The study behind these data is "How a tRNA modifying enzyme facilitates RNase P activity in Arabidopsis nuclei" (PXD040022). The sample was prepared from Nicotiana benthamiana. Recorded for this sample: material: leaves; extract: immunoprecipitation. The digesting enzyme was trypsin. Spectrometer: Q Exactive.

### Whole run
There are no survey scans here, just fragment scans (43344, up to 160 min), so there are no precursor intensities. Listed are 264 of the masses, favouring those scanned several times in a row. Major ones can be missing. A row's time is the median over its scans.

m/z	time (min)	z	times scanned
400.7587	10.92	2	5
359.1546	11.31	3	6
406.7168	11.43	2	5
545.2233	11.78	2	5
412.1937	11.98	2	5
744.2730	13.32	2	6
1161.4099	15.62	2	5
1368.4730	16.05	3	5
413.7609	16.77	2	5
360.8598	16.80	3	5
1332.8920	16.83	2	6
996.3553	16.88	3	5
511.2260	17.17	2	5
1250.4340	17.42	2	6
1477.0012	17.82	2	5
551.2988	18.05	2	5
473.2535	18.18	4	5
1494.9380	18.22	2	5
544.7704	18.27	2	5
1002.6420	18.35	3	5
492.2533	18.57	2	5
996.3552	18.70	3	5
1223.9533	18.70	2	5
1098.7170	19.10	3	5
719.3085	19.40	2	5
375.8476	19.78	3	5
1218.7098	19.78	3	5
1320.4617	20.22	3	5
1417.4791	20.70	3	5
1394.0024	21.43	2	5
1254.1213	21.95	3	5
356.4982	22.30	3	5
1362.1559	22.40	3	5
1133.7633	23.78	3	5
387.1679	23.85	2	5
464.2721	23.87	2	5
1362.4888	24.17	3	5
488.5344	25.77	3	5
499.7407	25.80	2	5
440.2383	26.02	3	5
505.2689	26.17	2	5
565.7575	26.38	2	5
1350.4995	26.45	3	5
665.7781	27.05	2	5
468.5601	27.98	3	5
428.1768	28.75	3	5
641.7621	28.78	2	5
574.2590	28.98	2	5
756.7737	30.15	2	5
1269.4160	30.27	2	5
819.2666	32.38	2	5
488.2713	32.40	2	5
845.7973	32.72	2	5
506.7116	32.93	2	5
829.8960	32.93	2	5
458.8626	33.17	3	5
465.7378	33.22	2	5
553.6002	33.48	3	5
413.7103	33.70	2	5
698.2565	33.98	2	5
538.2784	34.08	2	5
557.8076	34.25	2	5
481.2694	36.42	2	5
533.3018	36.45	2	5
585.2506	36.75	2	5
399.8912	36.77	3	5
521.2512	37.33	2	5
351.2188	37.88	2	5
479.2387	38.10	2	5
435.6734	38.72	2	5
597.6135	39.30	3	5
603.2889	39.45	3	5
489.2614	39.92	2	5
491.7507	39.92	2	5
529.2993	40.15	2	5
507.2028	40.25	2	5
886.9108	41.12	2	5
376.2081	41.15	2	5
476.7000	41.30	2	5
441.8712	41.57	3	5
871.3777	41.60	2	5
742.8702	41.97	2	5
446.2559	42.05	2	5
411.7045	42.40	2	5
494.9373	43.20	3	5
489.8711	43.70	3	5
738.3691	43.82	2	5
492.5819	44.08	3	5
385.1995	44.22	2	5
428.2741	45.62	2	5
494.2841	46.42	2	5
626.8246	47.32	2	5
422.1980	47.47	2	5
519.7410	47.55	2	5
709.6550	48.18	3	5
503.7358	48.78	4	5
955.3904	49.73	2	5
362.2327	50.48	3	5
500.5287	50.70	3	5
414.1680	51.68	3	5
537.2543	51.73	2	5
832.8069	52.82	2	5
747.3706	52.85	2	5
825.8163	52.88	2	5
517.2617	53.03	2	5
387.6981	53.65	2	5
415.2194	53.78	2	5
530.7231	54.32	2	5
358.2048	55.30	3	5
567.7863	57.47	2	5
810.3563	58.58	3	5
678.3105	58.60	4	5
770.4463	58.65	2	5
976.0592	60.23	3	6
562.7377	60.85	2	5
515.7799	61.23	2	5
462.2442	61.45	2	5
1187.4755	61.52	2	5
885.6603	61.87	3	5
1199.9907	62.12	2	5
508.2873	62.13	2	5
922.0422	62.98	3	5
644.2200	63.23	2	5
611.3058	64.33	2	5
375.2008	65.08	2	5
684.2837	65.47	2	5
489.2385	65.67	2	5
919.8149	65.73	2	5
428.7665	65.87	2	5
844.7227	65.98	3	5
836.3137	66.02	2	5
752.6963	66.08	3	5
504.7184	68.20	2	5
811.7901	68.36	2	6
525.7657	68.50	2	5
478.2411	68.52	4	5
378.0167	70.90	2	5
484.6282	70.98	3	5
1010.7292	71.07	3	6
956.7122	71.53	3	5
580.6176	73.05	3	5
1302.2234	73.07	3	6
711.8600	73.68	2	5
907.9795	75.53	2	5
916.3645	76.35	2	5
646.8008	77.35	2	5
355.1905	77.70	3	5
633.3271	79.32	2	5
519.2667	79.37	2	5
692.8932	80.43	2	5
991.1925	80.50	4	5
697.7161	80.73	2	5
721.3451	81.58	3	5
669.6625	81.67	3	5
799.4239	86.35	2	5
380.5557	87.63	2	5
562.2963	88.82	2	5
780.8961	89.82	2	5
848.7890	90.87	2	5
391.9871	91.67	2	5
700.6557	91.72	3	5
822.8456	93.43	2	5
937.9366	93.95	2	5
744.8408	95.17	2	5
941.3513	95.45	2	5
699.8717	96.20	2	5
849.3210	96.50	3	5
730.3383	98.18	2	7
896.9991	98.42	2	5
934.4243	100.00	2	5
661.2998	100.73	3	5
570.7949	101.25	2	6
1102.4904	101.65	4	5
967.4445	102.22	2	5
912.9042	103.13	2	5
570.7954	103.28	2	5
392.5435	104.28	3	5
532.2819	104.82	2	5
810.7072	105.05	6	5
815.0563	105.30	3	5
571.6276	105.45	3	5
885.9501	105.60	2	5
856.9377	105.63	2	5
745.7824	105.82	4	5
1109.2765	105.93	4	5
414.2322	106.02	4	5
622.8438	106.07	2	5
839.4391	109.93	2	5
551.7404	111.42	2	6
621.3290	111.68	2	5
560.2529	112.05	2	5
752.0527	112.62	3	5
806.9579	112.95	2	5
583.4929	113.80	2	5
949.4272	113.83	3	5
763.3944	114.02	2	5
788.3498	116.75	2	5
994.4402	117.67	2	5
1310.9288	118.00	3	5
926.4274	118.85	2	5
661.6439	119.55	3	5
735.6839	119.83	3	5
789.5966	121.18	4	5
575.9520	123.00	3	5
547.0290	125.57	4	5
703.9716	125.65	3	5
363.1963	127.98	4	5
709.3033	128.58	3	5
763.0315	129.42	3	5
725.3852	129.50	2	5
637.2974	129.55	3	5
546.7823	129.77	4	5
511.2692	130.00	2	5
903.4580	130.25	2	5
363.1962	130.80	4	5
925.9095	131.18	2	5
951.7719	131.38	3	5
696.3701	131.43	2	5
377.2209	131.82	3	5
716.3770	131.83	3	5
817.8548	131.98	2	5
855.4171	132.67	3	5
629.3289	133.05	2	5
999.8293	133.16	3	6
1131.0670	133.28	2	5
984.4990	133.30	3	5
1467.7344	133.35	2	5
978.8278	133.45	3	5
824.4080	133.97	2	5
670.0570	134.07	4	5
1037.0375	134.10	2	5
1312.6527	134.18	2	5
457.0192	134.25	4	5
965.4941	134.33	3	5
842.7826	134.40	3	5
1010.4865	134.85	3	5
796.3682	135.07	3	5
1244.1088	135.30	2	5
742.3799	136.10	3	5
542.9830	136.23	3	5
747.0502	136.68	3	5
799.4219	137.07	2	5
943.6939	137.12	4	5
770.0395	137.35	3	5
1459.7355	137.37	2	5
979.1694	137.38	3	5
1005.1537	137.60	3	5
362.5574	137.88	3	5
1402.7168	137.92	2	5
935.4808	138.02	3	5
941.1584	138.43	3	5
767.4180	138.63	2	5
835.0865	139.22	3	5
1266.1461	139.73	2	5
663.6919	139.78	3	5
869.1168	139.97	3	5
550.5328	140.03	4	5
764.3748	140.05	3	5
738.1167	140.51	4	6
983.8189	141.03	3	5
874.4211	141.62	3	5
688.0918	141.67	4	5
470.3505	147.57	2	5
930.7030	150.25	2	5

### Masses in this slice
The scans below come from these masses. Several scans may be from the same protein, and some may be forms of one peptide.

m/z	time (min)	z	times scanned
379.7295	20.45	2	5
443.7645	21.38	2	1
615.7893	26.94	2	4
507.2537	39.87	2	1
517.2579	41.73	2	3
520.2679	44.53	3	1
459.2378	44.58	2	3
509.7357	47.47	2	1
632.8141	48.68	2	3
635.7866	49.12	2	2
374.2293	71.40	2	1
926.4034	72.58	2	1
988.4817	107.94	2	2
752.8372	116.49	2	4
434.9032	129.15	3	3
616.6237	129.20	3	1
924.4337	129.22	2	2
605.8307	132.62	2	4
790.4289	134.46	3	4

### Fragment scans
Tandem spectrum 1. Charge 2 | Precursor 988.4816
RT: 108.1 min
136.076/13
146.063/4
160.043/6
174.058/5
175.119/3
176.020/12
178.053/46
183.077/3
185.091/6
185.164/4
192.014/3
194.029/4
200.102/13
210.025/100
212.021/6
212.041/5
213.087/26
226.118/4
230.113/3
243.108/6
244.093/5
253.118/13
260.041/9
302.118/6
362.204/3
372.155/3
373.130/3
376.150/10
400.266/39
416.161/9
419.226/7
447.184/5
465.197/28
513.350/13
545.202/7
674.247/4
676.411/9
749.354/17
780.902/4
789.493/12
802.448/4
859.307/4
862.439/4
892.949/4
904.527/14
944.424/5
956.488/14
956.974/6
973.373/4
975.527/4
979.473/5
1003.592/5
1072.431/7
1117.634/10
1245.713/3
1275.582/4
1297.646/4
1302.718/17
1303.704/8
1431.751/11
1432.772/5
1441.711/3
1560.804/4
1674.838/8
What each peak is: y3 +PRK (400.266); y4 +I (513.350); y5 +Y (676.411); y6 +L (789.493); y7 +D (904.527); y8 +V (1003.592); y9 +N (1117.634); y10 +Q (1245.713); y11 +G (1302.718); y12 +E (1431.751); y13 +E (1560.804); y13^2 (780.902); y14 +N (1674.838); b1 +[Acetyl]-M (174.058); b2 +Q (302.118); b3 +N (416.161); b4 +E (545.202); b5 +E (674.247); b8 +GQN (973.373); b9 +V (1072.431); y15-H2O^2 (892.949); a1 (146.063); precursor-H2O^2 (979.473); imm(Y) (136.076)
Matches:
1. [Acetyl]-MQNEEGQNVDLYIPRK - confident, 99%
From: 40S ribosomal protein S21 (LOC104233607, A0A1U7X6M8, Nicotiana sylvestris)

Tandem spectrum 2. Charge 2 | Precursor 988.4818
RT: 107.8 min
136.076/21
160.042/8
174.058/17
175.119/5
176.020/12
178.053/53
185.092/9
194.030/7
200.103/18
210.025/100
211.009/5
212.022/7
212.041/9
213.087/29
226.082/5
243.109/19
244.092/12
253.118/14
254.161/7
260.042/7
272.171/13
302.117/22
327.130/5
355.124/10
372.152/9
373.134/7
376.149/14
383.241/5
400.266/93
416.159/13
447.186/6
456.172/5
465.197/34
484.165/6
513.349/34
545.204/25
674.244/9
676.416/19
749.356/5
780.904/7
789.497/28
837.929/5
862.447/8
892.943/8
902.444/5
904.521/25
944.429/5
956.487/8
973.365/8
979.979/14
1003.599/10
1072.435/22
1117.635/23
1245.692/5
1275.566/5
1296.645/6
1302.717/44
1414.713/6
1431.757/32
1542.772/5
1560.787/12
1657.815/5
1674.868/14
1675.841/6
The same precursor as scan 1 and at about the same time. The peaks in common include scan 1's y7, y8, y9, y10, y11, y12, y13 and y13^2.
What each peak is: y3 +PRK (400.266); y4 +I (513.349); y5 +Y (676.416); y6 +L (789.497); y7 +D (904.521); y8 +V (1003.599); y9 +N (1117.635); y10 +Q (1245.692); y11 +G (1302.717); y12 +E (1431.757); y13 +E (1560.787); y13^2 (780.904); y14^2 +N (837.929); b1 +[Acetyl]-M (174.058); b2 +Q (302.117); b3 +N (416.159); b4 +E (545.204); b5 +E (674.244); b8 +GQN (973.365); b9 +V (1072.435); y3-NH3 (383.241); y14-NH3 (1657.815); y15-H2O^2 (892.943); NE-H2O internal (226.082); QN internal (243.109); NE internal (244.092); PR internal (254.161); NEE-H2O internal (355.124); QNE internal (372.152); NEE internal (373.134); imm(Y) (136.076)
Matches:
1. [Acetyl]-MQNEEGQNVDLYIPRK - confident, 99%
From: 40S ribosomal protein S21 (LOC104233607, A0A1U7X6M8, Nicotiana sylvestris)

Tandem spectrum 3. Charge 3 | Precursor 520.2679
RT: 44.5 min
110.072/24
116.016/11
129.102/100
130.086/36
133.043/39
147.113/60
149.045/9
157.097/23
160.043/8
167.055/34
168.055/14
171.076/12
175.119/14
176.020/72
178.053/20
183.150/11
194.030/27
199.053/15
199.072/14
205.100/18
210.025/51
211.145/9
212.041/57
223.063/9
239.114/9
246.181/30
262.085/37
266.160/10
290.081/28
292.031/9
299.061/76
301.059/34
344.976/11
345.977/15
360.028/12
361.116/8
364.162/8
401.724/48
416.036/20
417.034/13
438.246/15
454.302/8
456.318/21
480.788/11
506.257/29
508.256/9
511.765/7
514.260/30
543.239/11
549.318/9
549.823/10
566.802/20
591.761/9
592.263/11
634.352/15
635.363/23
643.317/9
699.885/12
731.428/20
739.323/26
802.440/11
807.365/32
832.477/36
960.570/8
What each peak is: y1 +K (147.113); y2 +V (246.181); y4 +PI (456.318); y7 +STS (731.428); y8 +T (832.477); y9 +K (960.570); y9^2 (480.788); y10^2 +H (549.318); y12^2 +AT (635.363); y13^2 +E (699.885); b2 +C[Carbamidomethyl]E (290.081); b3 +A (361.116); b6^2 +THK (364.162); y1-H2O (129.102); y1-NH3 (130.086); b10-H2O^2 (543.239); b11-H2O^2 (591.761); a1 (133.043); a2 (262.085); precursor-H2O^3 (514.260); ATHK internal (438.246); imm(H) (110.072); y10^2 13C (549.823); b11-H2O^2 13C (592.263)
Matches:
1. C[Carbamidomethyl]EATHKTSTSPIVK - confident, 99%

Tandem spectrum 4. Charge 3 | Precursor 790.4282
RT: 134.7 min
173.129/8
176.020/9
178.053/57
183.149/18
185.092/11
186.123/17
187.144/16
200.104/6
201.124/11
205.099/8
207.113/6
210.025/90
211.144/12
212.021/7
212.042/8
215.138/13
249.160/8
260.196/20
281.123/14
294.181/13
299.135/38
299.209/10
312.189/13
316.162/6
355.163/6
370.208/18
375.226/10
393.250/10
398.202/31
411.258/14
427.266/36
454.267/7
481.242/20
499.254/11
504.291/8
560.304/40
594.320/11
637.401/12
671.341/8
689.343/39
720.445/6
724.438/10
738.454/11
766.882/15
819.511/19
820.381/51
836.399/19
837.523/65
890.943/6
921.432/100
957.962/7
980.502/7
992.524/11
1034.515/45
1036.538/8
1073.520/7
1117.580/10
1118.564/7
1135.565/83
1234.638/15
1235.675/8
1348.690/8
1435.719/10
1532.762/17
What each peak is: y2 +LK (260.196); y3 +D (375.226); y5 +GQ (560.304); y6 +E (689.343); y7 +M (820.381); y8 +T (921.432); y9 +L (1034.515); y10 +T (1135.565); y11 +V (1234.638); y12 +N (1348.690); y13 +S (1435.719); y14 +P (1532.762); y14^2 (766.882); b3 +IGK (299.209); b4 +Q (427.266); b6 +PI (637.401); b7 +T (738.454); b8 +V (837.523); y6-H2O (671.341); b7-H2O (720.445); b8-H2O (819.511); TV-CO internal (173.129); PI-CO internal (183.149); PS internal (185.092); GK internal (186.123); IT-CO internal (187.144); TV internal (201.124); PI internal (211.144); IT internal (215.138); PSN-H2O internal (281.123); PIT-H2O internal (294.181); PSN internal (299.135); PIT internal (312.189); VPSN internal (398.202); PITV internal (411.258); PSNVT internal (499.254)
Matches:
1. IGKQPITVPSNVTLTMEGQDLK - confident, 99%
From: Large ribosomal subunit protein uL6c (LOC104233730, A0A1U7X3N2, Nicotiana sylvestris)

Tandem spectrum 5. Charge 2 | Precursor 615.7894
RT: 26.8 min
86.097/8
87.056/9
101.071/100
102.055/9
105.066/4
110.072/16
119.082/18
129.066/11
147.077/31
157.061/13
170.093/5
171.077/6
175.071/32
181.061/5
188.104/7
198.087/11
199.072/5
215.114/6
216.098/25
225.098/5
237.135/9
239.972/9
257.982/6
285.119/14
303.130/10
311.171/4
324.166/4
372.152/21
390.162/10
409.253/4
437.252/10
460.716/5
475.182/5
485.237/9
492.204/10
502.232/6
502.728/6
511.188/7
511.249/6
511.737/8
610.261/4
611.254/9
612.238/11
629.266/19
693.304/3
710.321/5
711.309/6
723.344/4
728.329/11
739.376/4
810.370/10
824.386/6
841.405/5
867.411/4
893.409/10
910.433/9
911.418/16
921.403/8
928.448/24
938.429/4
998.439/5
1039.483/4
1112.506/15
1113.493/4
What each peak is: y5 (492.204); y6 +H (629.266); y7 +V (728.329); y9 +SL (928.448); b2 +SS (175.071); b3 +Q (303.130); b4 +S (390.162); b7 +LVH (739.376); y1-H2O (102.055); y2-H2O (216.098); y5-NH3 (475.182); y6-H2O (611.254); y6-NH3 (612.238); y7-H2O (710.321); y7-NH3 (711.309); y8-NH3 (824.386); y9-H2O (910.433); y9-NH3 (911.418); y10-NH3 (1039.483); b2-H2O (157.061); b3-H2O (285.119); b4-H2O (372.152); b5-H2O (485.237); a2 (147.077); HS internal (225.098); VH internal (237.135); VHS internal (324.166); SLVH internal (437.252); imm(L/I) (86.097); imm(N) (87.056); imm(Q) (101.071); imm(H) (110.072)
Matches:
1. SSQSLVHSNGNT - confident, 99%

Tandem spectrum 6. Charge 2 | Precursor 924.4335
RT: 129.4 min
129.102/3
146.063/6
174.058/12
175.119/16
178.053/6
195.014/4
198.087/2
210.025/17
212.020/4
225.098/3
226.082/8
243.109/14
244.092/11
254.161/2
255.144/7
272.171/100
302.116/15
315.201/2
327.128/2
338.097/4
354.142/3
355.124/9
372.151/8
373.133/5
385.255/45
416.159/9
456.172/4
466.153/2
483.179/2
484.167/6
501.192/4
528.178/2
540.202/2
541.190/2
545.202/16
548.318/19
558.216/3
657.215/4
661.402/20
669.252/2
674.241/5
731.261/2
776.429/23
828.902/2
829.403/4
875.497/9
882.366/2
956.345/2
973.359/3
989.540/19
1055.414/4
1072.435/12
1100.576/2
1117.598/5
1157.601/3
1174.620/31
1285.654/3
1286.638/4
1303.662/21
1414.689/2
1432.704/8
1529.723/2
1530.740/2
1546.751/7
Against scan 1, this peptide measures about 128.10 Da lighter. The peaks in common include that scan's b1, b2, b3, b4, b5, b8 and b9. Shifted by that mass: scan 1's y3 to 272.171 (y2 here), y4 to 385.255 (y3 here), y5 to 548.318 (y4 here), y6 to 661.402 (y5 here), y7 to 776.429 (y6 here).
What each peak is: y1 +R (175.119); y2 +P (272.171); y3 +I (385.255); y4 +Y (548.318); y5 +L (661.402); y6 +D (776.429); y7 +V (875.497); y8 +N (989.540); y9 +Q (1117.598); y10 +G (1174.620); y11 +E (1303.662); y12 +E (1432.704); y13 +N (1546.751); b1 +[Acetyl]-M (174.058); b2 +Q (302.116); b3 +N (416.159); b4 +E (545.202); b5 +E (674.241); b6 +G (731.261); b8 +QN (973.359); b9 +V (1072.435); y2-H2O (254.161); y2-NH3 (255.144); y9-NH3 (1100.576); y10-NH3 (1157.601); y11-H2O (1285.654); y11-NH3 (1286.638); y12-H2O (1414.689); y13-NH3 (1529.723); y14-H2O^2 (828.902); b4-NH3 (528.178); b5-NH3 (657.215); b8-NH3 (956.345); b9-NH3 (1055.414); a1 (146.063); NE-H2O internal (226.082); QN internal (243.109); NE internal (244.092); QNE-H2O internal (354.142); NEE-H2O internal (355.124); QNE internal (372.151); NEE internal (373.133); QNEE internal (501.192); y14-H2O^2 13C (829.403)
Matches:
1. [Acetyl]-MQNEEGQNVDLYIPR - confident, 99%
From: 40S ribosomal protein S21 (LOC104233607, A0A1U7X6M8, Nicotiana sylvestris)

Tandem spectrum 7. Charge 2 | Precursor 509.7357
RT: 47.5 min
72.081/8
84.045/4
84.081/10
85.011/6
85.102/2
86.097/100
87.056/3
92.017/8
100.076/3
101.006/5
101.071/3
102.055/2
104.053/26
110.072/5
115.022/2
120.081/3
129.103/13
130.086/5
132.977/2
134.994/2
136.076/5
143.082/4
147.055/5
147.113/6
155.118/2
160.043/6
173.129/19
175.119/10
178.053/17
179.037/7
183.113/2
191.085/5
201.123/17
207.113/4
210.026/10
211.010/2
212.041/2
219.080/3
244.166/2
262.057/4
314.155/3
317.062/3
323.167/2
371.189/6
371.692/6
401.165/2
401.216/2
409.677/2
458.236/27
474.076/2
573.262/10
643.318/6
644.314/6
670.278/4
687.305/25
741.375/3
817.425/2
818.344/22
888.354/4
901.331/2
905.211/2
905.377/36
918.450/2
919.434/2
What each peak is: y1 +R (175.119); y3 +PE (401.216); y4 +G (458.236); y5 +D (573.262); y6 +N (687.305); y7 +M (818.344); y7^2 (409.677); y8 +S (905.377); b2 +IS (201.123); y6-NH3 (670.278); y7-NH3^2 (401.165); y8-NH3 (888.354); b2-H2O (183.113); b3-H2O (314.155); a2 (173.129); SM-CO internal (191.085); SM internal (219.080); imm(E-H2O) (84.045); imm(L/I) (86.097); imm(N) (87.056); imm(E) (102.055); imm(M) (104.053)
Matches:
1. ISMNDGPER - confident, 99%
From: Pentatricopeptide repeat-containing protein At1g02150 (LOC104224171, A0A1U7W622, Nicotiana sylvestris)

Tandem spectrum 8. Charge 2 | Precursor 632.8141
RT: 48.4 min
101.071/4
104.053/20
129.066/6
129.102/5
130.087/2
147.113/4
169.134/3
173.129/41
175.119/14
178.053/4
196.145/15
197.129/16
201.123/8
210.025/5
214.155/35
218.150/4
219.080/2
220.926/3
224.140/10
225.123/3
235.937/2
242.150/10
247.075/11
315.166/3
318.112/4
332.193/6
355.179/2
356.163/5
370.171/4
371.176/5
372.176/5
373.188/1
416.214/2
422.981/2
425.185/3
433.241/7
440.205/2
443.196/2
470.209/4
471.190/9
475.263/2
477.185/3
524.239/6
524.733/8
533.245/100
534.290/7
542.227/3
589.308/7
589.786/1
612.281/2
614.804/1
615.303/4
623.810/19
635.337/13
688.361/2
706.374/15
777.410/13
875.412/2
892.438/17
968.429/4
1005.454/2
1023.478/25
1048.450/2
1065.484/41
What each peak is: y1 +K (147.113); y2 +A (218.150); y3 +N (332.193); y4 +T (433.241); y5 +T (534.290); y6 +T (635.337); y7 +A (706.374); y8 +A (777.410); y9 +D (892.438); y10 +M (1023.478); b2 +QI (242.150); b3 +M (373.188); y1-H2O (129.102); y1-NH3 (130.087); y2-NH3 (201.123); y3-NH3 (315.166); y4-NH3 (416.214); y7-H2O (688.361); y9-NH3 (875.412); b2-H2O (224.140); b2-NH3 (225.123); b3-H2O (355.179); b3-NH3 (356.163); b4-H2O (470.209); b4-NH3 (471.190); b5-NH3 (542.227); b6-H2O (612.281); a1 (101.071); a2 (214.155); precursor-H2O^2 (623.810); MD-CO internal (219.080); MD internal (247.075); MDA internal (318.112); imm(M) (104.053)
Matches:
1. QIMDAATTTNAK - confident, 99%
From: Small ribosomal subunit protein uS10c (LOC104217337, A0A1U7VCQ9, Nicotiana sylvestris)

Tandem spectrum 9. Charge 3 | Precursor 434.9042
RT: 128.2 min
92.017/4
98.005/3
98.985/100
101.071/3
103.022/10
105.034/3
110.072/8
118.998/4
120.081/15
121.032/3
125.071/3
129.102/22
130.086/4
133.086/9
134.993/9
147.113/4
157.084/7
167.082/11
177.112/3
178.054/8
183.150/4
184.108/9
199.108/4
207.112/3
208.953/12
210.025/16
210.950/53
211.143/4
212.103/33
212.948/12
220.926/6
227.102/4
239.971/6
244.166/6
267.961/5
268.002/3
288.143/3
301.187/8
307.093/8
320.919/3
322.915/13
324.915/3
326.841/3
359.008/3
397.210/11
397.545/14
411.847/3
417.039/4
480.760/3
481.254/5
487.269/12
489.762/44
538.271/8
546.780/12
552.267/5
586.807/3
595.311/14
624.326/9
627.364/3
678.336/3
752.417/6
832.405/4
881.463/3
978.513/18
What each peak is: y1 +K (147.113); y2 +P (244.166); y3 +G (301.187); y4 +W (487.269); y5 +H (624.326); y6 +K (752.417); y7 +E (881.463); y8 +P (978.513); y8^2 (489.762); y8^3 (326.841); y9^2 +N (546.780); y10^2 +P (595.311); y10^3 (397.210); b2 +LP (211.143); y1-H2O (129.102); y1-NH3 (130.086); y8-H2O^2 (480.760); y8-NH3^2 (481.254); y9-NH3^2 (538.271); a2 (183.150); PEKHW internal (678.336); imm(H) (110.072); y10^3 13C (397.545)
Matches:
1. LPNPEKHWGPK - confident, 99%

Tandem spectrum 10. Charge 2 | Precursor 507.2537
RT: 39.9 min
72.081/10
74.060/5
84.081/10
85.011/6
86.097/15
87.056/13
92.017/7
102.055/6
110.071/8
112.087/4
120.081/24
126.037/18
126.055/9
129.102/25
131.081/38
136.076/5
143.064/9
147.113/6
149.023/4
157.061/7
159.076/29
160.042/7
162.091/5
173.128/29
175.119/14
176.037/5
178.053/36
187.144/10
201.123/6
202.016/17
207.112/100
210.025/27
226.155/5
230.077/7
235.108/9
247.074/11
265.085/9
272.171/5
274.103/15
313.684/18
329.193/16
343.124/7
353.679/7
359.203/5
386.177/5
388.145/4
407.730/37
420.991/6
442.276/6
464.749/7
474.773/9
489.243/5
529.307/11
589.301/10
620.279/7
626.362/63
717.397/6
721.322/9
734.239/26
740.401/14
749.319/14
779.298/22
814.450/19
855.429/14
What each peak is: y1 +R (175.119); y2 +P (272.171); y3 +G (329.193); y4 +I (442.276); y5 +S (529.307); y6 +P (626.362); y6^2 (313.684); y7 +N (740.401); y8 +D (855.429); b2 +SA (159.076); b3 +D (274.103); b4 +N (388.145); a2 (131.081); imm(L/I) (86.097); imm(N) (87.056); imm(R-NH3) (112.087)
Matches:
1. SADNPSIGPR - confident, 99%
From: WD-40 repeat-containing protein MSI4-like (LOC104249793, A0A1U7YKH2, Nicotiana sylvestris)

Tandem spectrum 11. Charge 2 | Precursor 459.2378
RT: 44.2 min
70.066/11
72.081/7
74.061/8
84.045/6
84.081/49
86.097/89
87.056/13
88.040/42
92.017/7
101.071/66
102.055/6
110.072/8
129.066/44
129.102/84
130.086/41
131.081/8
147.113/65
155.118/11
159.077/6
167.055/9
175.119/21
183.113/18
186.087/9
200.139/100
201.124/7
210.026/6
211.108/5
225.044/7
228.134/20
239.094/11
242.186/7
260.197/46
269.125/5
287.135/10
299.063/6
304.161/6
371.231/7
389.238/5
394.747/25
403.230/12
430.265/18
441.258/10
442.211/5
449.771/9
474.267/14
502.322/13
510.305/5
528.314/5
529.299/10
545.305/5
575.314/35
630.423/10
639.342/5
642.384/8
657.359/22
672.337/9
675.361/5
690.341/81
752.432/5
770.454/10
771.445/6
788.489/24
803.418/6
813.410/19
What each peak is: y1 +R (175.119); y2 +E (304.161); y3 +V (403.230); y4 +A (474.267); y5 +T (575.314); y6 +D (690.341); y7 +L (803.418); b2 +NL (228.134); y2-NH3 (287.135); y6-H2O (672.337); b2-NH3 (211.108); a1 (87.056); a2 (200.139); imm(V) (72.081); imm(T) (74.061); imm(E-H2O) (84.045); imm(L/I) (86.097); imm(D) (88.040); imm(E) (102.055)
Matches:
1. NLDTAVER - confident, 99%
From: Uncharacterized protein LOC104238281 (LOC104238281, A0A1U7XMR6, Nicotiana sylvestris)

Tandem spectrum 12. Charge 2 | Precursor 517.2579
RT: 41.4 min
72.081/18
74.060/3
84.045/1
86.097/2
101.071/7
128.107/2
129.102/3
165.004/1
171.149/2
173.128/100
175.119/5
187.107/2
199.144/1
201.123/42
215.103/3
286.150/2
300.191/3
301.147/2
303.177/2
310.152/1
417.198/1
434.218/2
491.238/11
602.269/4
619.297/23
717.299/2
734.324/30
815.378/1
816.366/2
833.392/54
What each peak is: y1 +R (175.119); y2 +Q (303.177); y3 +M (434.218); y4 +G (491.238); y5 +Q (619.297); y5^2 (310.152); y6 +D (734.324); y7 +V (833.392); y7^2 (417.198); b2 +TV (201.123); b3 +V (300.191); y2-NH3 (286.150); y5-NH3 (602.269); y6-NH3 (717.299); y7-H2O (815.378); y7-NH3 (816.366); a1 (74.060); a2 (173.128); VV-CO internal (171.149); VD-CO internal (187.107); VV internal (199.144); VD internal (215.103); imm(V) (72.081); imm(Q-NH3) (84.045); imm(Q) (101.071)
Matches:
1. TVVDQGMQR - confident, 99%
From: Small ribosomal subunit protein uS11c (rps11, Q3C1M2, Nicotiana sylvestris)

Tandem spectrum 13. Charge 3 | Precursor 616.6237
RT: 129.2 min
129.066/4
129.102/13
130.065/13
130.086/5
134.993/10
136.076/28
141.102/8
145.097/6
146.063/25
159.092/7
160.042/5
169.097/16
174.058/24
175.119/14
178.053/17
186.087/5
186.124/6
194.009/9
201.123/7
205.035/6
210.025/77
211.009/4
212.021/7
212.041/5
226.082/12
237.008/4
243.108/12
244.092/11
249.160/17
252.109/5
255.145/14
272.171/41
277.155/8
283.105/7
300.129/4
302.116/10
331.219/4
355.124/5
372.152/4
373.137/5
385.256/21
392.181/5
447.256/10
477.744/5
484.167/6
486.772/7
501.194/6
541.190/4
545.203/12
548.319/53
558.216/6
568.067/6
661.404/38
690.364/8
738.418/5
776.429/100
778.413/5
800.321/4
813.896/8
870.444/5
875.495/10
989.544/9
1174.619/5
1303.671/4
The same neutral mass as scan 6, at another charge and at about the same time. Shared peaks include scan 6's y3, y4, y5, y6, y7, y8, y10 and y11.
What each peak is: y1 +R (175.119); y2 +P (272.171); y3 +I (385.256); y4 +Y (548.319); y5 +L (661.404); y6 +D (776.429); y7 +V (875.495); y8 +N (989.544); y10 +GQ (1174.619); y11 +E (1303.671); b1 +[Acetyl]-M (174.058); b2 +Q (302.116); b4 +NE (545.203); y2-NH3 (255.145); a1 (146.063); GQ internal (186.087); NE-H2O internal (226.082); QN internal (243.108); NE internal (244.092); LY-CO internal (249.160); LY internal (277.155); GQN internal (300.129); NEE-H2O internal (355.124); QNE internal (372.152); NEE internal (373.137); DLY internal (392.181); QNEE internal (501.194); imm(Y) (136.076)
Matches:
1. [Acetyl]-MQNEEGQNVDLYIPR - confident, 99%
From: 40S ribosomal protein S21 (LOC104233607, A0A1U7X6M8, Nicotiana sylvestris)

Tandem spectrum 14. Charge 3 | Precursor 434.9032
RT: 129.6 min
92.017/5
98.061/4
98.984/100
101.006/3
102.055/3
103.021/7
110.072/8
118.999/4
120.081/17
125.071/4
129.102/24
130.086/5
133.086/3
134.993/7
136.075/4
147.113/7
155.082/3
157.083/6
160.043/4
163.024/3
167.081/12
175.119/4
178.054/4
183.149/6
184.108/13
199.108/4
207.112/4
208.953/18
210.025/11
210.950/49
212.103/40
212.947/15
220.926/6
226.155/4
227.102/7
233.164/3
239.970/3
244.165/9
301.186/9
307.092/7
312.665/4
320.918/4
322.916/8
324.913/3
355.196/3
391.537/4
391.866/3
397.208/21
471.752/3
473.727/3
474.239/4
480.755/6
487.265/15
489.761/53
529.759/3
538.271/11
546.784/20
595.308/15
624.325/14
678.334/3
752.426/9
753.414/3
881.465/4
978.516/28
The same precursor as scan 9. The peaks in common include that scan's y5, y6, y7, y8, y8^2, y9^2, y10^2 and y10^3.
What each peak is: y1 +K (147.113); y2 +P (244.165); y3 +G (301.186); y4 +W (487.265); y5 +H (624.325); y5^2 (312.665); y6 +K (752.426); y7 +E (881.465); y8 +P (978.516); y8^2 (489.761); y9^2 +N (546.784); y10^2 +P (595.308); y10^3 (397.208); y1-H2O (129.102); y1-NH3 (130.086); y2-H2O (226.155); y8-H2O^2 (480.755); y9-NH3^2 (538.271); a2 (183.149); PEK internal (355.196); PEKHW internal (678.334); imm(E) (102.055); imm(H) (110.072)
Matches:
1. LPNPEKHWGPK - confident, 99%

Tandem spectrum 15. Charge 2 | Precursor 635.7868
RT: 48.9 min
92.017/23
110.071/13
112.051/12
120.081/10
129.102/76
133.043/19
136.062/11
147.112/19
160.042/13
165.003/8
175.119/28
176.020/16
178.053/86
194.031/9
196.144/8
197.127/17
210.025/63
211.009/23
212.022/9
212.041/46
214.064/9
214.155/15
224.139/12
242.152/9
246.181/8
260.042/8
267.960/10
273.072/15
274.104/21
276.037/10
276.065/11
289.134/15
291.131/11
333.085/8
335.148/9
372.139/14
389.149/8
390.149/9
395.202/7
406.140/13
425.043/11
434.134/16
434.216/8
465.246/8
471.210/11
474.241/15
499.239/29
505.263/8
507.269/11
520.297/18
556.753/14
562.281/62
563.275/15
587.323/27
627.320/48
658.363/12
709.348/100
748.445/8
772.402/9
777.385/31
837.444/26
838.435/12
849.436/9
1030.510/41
What each peak is: y1 +R (175.119); y2 +C[Carbamidomethyl] (335.148); y3 +V (434.216); y4 +A (505.263); y5 +G (562.281); y6 +F (709.348); y7 +K (837.444); y8^2 +C[Carbamidomethyl] (499.239); y9^2 +D (556.753); b3 +TGD (274.104); b4 +C[Carbamidomethyl] (434.134); a4 (406.140); GDC[Carbamidomethyl] internal (333.085); imm(F) (120.081); imm(C(cam)) (133.043)
Matches:
1. TGDC[Carbamidomethyl]KFGAVC[Carbamidomethyl]R - confident, 99%
From: Zinc finger CCCH domain-containing protein ZFN-like (LOC104240671, A0A1U7XW87, Nicotiana sylvestris)
Another precursor seems to contribute: QLGSNNALNNAR/2 at m/z 636.33, with b2 (242.152); y4 (474.241); y5 (587.323); y6 (658.363); y7 (772.402); y10 (1030.510)

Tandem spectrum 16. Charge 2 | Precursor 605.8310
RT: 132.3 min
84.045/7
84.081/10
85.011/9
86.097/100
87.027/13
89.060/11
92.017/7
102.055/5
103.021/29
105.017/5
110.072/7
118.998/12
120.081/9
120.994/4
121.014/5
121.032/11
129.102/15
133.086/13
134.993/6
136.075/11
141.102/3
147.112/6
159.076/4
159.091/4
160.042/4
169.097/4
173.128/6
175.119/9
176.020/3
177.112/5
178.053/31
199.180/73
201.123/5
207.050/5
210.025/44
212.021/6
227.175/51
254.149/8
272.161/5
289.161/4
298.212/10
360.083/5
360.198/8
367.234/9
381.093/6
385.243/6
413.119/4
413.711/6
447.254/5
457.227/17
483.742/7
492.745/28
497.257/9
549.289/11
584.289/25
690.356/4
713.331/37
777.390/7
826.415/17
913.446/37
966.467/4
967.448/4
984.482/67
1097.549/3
What each peak is: y1 +R (175.119); y2 +N (289.161); y3 +A (360.198); y4 +H (497.257); y5 +S (584.289); y6 +E (713.331); y7 +I (826.415); y7^2 (413.711); y8 +S (913.446); y8^2 (457.227); y9 +A (984.482); y9^2 (492.745); y10^2 +L (549.289); b2 +LL (227.175); b3 +A (298.212); b4 +S (385.243); y9-H2O (966.467); y9-NH3 (967.448); y9-H2O^2 (483.742); b4-H2O (367.234); a2 (199.180); AS internal (159.076); SI-CO internal (173.128); SI internal (201.123); LAS-H2O internal (254.149); LAS internal (272.161); imm(E-H2O) (84.045); imm(L/I) (86.097); imm(E) (102.055); imm(H) (110.072)
Matches:
1. LLASIESHANR - confident, 99%

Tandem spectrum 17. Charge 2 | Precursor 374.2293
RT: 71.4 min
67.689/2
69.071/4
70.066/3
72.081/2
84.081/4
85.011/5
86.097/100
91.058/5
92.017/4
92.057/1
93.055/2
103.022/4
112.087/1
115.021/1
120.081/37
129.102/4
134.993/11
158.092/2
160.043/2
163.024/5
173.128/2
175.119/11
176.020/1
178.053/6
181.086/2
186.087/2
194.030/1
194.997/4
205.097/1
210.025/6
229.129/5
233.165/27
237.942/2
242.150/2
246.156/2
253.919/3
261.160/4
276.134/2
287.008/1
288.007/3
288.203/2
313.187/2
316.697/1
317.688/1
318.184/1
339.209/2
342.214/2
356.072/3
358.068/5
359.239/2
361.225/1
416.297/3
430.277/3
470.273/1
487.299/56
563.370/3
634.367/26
What each peak is: y1 +R (175.119); y2 +A (246.156); y3 +I (359.239); y4 +A (430.277); y5 +G (487.299); y6 +F (634.367); y6^2 (317.688); b2 +IF (261.160); b3 +G (318.184); y1-NH3 (158.092); y2-NH3 (229.129); y3-NH3 (342.214); y5-NH3 (470.273); a2 (233.165); FG internal (205.097); GAI internal (242.150); FGA internal (276.134); GAIA internal (313.187); imm(L/I) (86.097); imm(R-NH3) (112.087); imm(F) (120.081)
Matches:
1. IFGAIAR - confident, 99%
From: Large ribosomal subunit protein uL14c (rpl14, Q3C1L9, Nicotiana sylvestris)

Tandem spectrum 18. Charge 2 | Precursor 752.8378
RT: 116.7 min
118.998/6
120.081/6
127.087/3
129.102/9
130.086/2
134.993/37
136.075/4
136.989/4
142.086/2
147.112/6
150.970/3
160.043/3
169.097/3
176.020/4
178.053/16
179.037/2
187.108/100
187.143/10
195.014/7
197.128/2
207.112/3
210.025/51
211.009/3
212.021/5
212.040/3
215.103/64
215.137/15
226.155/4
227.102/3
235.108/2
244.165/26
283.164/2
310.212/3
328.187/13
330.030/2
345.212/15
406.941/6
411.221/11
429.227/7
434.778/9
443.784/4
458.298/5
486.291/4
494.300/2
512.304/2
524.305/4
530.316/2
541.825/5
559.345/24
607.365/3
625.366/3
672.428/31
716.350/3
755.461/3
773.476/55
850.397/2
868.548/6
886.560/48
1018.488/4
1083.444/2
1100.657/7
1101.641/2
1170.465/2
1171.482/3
What each peak is: none made
Matches: unknown

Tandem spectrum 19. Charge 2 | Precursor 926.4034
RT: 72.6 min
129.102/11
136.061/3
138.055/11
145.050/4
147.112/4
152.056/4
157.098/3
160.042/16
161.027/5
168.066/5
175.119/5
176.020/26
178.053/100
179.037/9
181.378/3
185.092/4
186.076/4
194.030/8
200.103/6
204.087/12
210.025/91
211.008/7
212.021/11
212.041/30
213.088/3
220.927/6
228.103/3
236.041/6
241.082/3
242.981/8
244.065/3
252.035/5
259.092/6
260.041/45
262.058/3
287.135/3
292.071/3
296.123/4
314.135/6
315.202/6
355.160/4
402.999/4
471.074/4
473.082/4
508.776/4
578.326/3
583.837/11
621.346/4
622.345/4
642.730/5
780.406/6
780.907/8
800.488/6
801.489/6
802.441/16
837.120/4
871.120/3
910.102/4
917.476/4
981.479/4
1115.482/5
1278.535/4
What each peak is: none made
Matches: no peptide assigned

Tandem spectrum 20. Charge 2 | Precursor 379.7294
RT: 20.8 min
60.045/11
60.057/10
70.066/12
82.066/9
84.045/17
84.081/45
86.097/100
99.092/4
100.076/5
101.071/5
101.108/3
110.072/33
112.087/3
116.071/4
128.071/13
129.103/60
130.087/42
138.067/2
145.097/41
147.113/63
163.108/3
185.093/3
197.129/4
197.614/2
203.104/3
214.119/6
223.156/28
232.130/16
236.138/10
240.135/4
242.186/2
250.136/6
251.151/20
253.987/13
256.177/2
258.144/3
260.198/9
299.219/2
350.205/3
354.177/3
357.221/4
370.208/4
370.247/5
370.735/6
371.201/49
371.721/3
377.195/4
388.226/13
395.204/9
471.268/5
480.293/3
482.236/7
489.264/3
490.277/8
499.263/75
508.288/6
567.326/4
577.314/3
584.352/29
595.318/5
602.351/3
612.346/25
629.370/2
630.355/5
What each peak is: y1 +K (147.113); y2 +I (260.198); y6 (602.351); b2 +RV (256.177); b3 +D (371.201); b5 +AG (499.263); b5^2 (250.136); b6 +I (612.346); y1-H2O (129.103); y1-NH3 (130.087); y2-H2O (242.186); y4-H2O (370.247); b3-NH3 (354.177); b5-NH3 (482.236); b6-NH3 (595.318); a5 (471.268); a6 (584.352); imm(K-NH3) (84.081); imm(L/I) (86.097); imm(K) (101.108); imm(R-NH3) (112.087)
Matches:
1. RVDAGIK - confident, 98%
From: Uncharacterized protein LOC104229932 (LOC104229932, A0A1U7WQV5, Nicotiana sylvestris)

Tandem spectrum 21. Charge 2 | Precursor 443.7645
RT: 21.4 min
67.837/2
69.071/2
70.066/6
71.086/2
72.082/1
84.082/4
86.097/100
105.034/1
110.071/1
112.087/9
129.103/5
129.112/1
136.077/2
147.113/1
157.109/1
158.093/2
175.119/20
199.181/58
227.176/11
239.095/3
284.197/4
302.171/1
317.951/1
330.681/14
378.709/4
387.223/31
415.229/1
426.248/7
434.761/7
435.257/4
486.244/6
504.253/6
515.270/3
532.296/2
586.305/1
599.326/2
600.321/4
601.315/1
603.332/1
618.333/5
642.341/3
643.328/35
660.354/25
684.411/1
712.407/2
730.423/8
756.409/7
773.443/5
What each peak is: y1 +R (175.119); y4 +SNR (532.296); y5 +A (603.332); y5^2 (302.171); y6 +G (660.354); y6^2 (330.681); y7 +I (773.443); y7^2 (387.223); b2 +II (227.176); b3 +G (284.197); b7 (712.407); y1-H2O (157.109); y1-NH3 (158.093); y4-NH3 (515.270); y5-NH3 (586.305); y6-H2O (642.341); y6-NH3 (643.328); y7-NH3 (756.409); y7-NH3^2 (378.709); a2 (199.181); a7 (684.411); precursor-H2O^2 (434.761); imm(L/I) (86.097); imm(R-NH3) (112.087); imm(R) (129.112)
Matches:
1. IIGASNRR - confident, 99%
From: Large ribosomal subunit protein uL14c (rpl14, Q3C1L9, Nicotiana sylvestris)

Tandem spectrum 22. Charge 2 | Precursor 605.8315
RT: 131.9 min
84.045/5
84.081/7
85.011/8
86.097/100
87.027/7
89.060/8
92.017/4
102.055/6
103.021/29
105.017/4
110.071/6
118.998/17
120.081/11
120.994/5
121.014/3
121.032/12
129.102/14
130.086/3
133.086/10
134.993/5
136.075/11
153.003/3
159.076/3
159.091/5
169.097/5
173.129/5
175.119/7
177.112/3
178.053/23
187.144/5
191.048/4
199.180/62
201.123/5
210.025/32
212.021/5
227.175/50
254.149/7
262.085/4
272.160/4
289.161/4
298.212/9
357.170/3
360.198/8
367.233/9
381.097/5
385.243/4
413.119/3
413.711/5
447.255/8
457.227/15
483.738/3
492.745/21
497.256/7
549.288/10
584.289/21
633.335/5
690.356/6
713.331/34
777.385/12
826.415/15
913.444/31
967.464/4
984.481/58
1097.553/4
Same precursor as scan 16 and at about the same time. The peaks in common include that scan's y6, y7, y7^2, y8, y8^2, y9, y9^2 and y10^2.
What each peak is: y1 +R (175.119); y2 +N (289.161); y3 +A (360.198); y4 +H (497.256); y5 +S (584.289); y6 +E (713.331); y6^2 (357.170); y7 +I (826.415); y7^2 (413.711); y8 +S (913.444); y8^2 (457.227); y9 +A (984.481); y9^2 (492.745); y10^2 +L (549.288); b2 +LL (227.175); b3 +A (298.212); b4 +S (385.243); y9-NH3 (967.464); y9-H2O^2 (483.738); b4-H2O (367.233); a2 (199.180); AS internal (159.076); SI-CO internal (173.129); SI internal (201.123); LAS-H2O internal (254.149); LAS internal (272.160); imm(E-H2O) (84.045); imm(L/I) (86.097); imm(E) (102.055); imm(H) (110.071)
Matches:
1. LLASIESHANR - confident, 99%

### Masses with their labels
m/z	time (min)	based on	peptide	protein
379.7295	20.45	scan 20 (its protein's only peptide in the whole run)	RVDAGIK	Uncharacterized protein LOC104229932 (A0A1U7WQV5) (rests on one peptide)
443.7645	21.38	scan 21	IIGASNRR	rpl14
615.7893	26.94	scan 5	SSQSLVHSNGNT	-
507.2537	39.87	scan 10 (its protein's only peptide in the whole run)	SADNPSIGPR	WD-40 repeat-containing protein MSI4-like (A0A1U7YKH2) (rests on one peptide)
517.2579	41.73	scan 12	TVVDQGMQR	rps11
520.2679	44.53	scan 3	C[Carbamidomethyl]EATHKTSTSPIVK	-
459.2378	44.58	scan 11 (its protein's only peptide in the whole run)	NLDTAVER	Uncharacterized protein LOC104238281 (A0A1U7XMR6) (rests on one peptide)
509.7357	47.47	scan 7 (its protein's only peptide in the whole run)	ISMNDGPER	Pentatricopeptide repeat-containing protein At1g02150 (A0A1U7W622) (rests on one peptide)
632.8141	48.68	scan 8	QIMDAATTTNAK	Small ribosomal subunit protein uS10c (A0A1U7VCQ9)
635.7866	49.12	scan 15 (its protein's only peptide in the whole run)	TGDC[Carbamidomethyl]KFGAVC[Carbamidomethyl]R	Zinc finger CCCH domain-containing protein ZFN-like (A0A1U7XW87) (rests on one peptide)
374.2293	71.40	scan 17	IFGAIAR	rpl14
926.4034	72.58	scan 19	no label	-
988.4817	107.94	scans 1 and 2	[Acetyl]-MQNEEGQNVDLYIPRK	40S ribosomal protein S21 (A0A1U7X6M8)
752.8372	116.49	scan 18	no label	-
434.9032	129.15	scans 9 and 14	LPNPEKHWGPK	-
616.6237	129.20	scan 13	[Acetyl]-MQNEEGQNVDLYIPR	40S ribosomal protein S21 (A0A1U7X6M8)
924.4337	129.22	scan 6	[Acetyl]-MQNEEGQNVDLYIPR	40S ribosomal protein S21 (A0A1U7X6M8)
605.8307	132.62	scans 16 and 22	LLASIESHANR	-
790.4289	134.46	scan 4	IGKQPITVPSNVTLTMEGQDLK	Large ribosomal subunit protein uL6c (A0A1U7X3N2)

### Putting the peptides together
- Scans 1, 2, 6 and 13: 2 peptides of 40S ribosomal protein S21 (LOC104233607, A0A1U7X6M8, Nicotiana sylvestris). These scans cover residues 1-16 of its 83 residues.
- Scans 17 and 21: 2 peptides of Large ribosomal subunit protein uL14c (rpl14, Q3C1L9, Nicotiana sylvestris). These scans cover residues 24-31 and 98-104 of its 122 residues.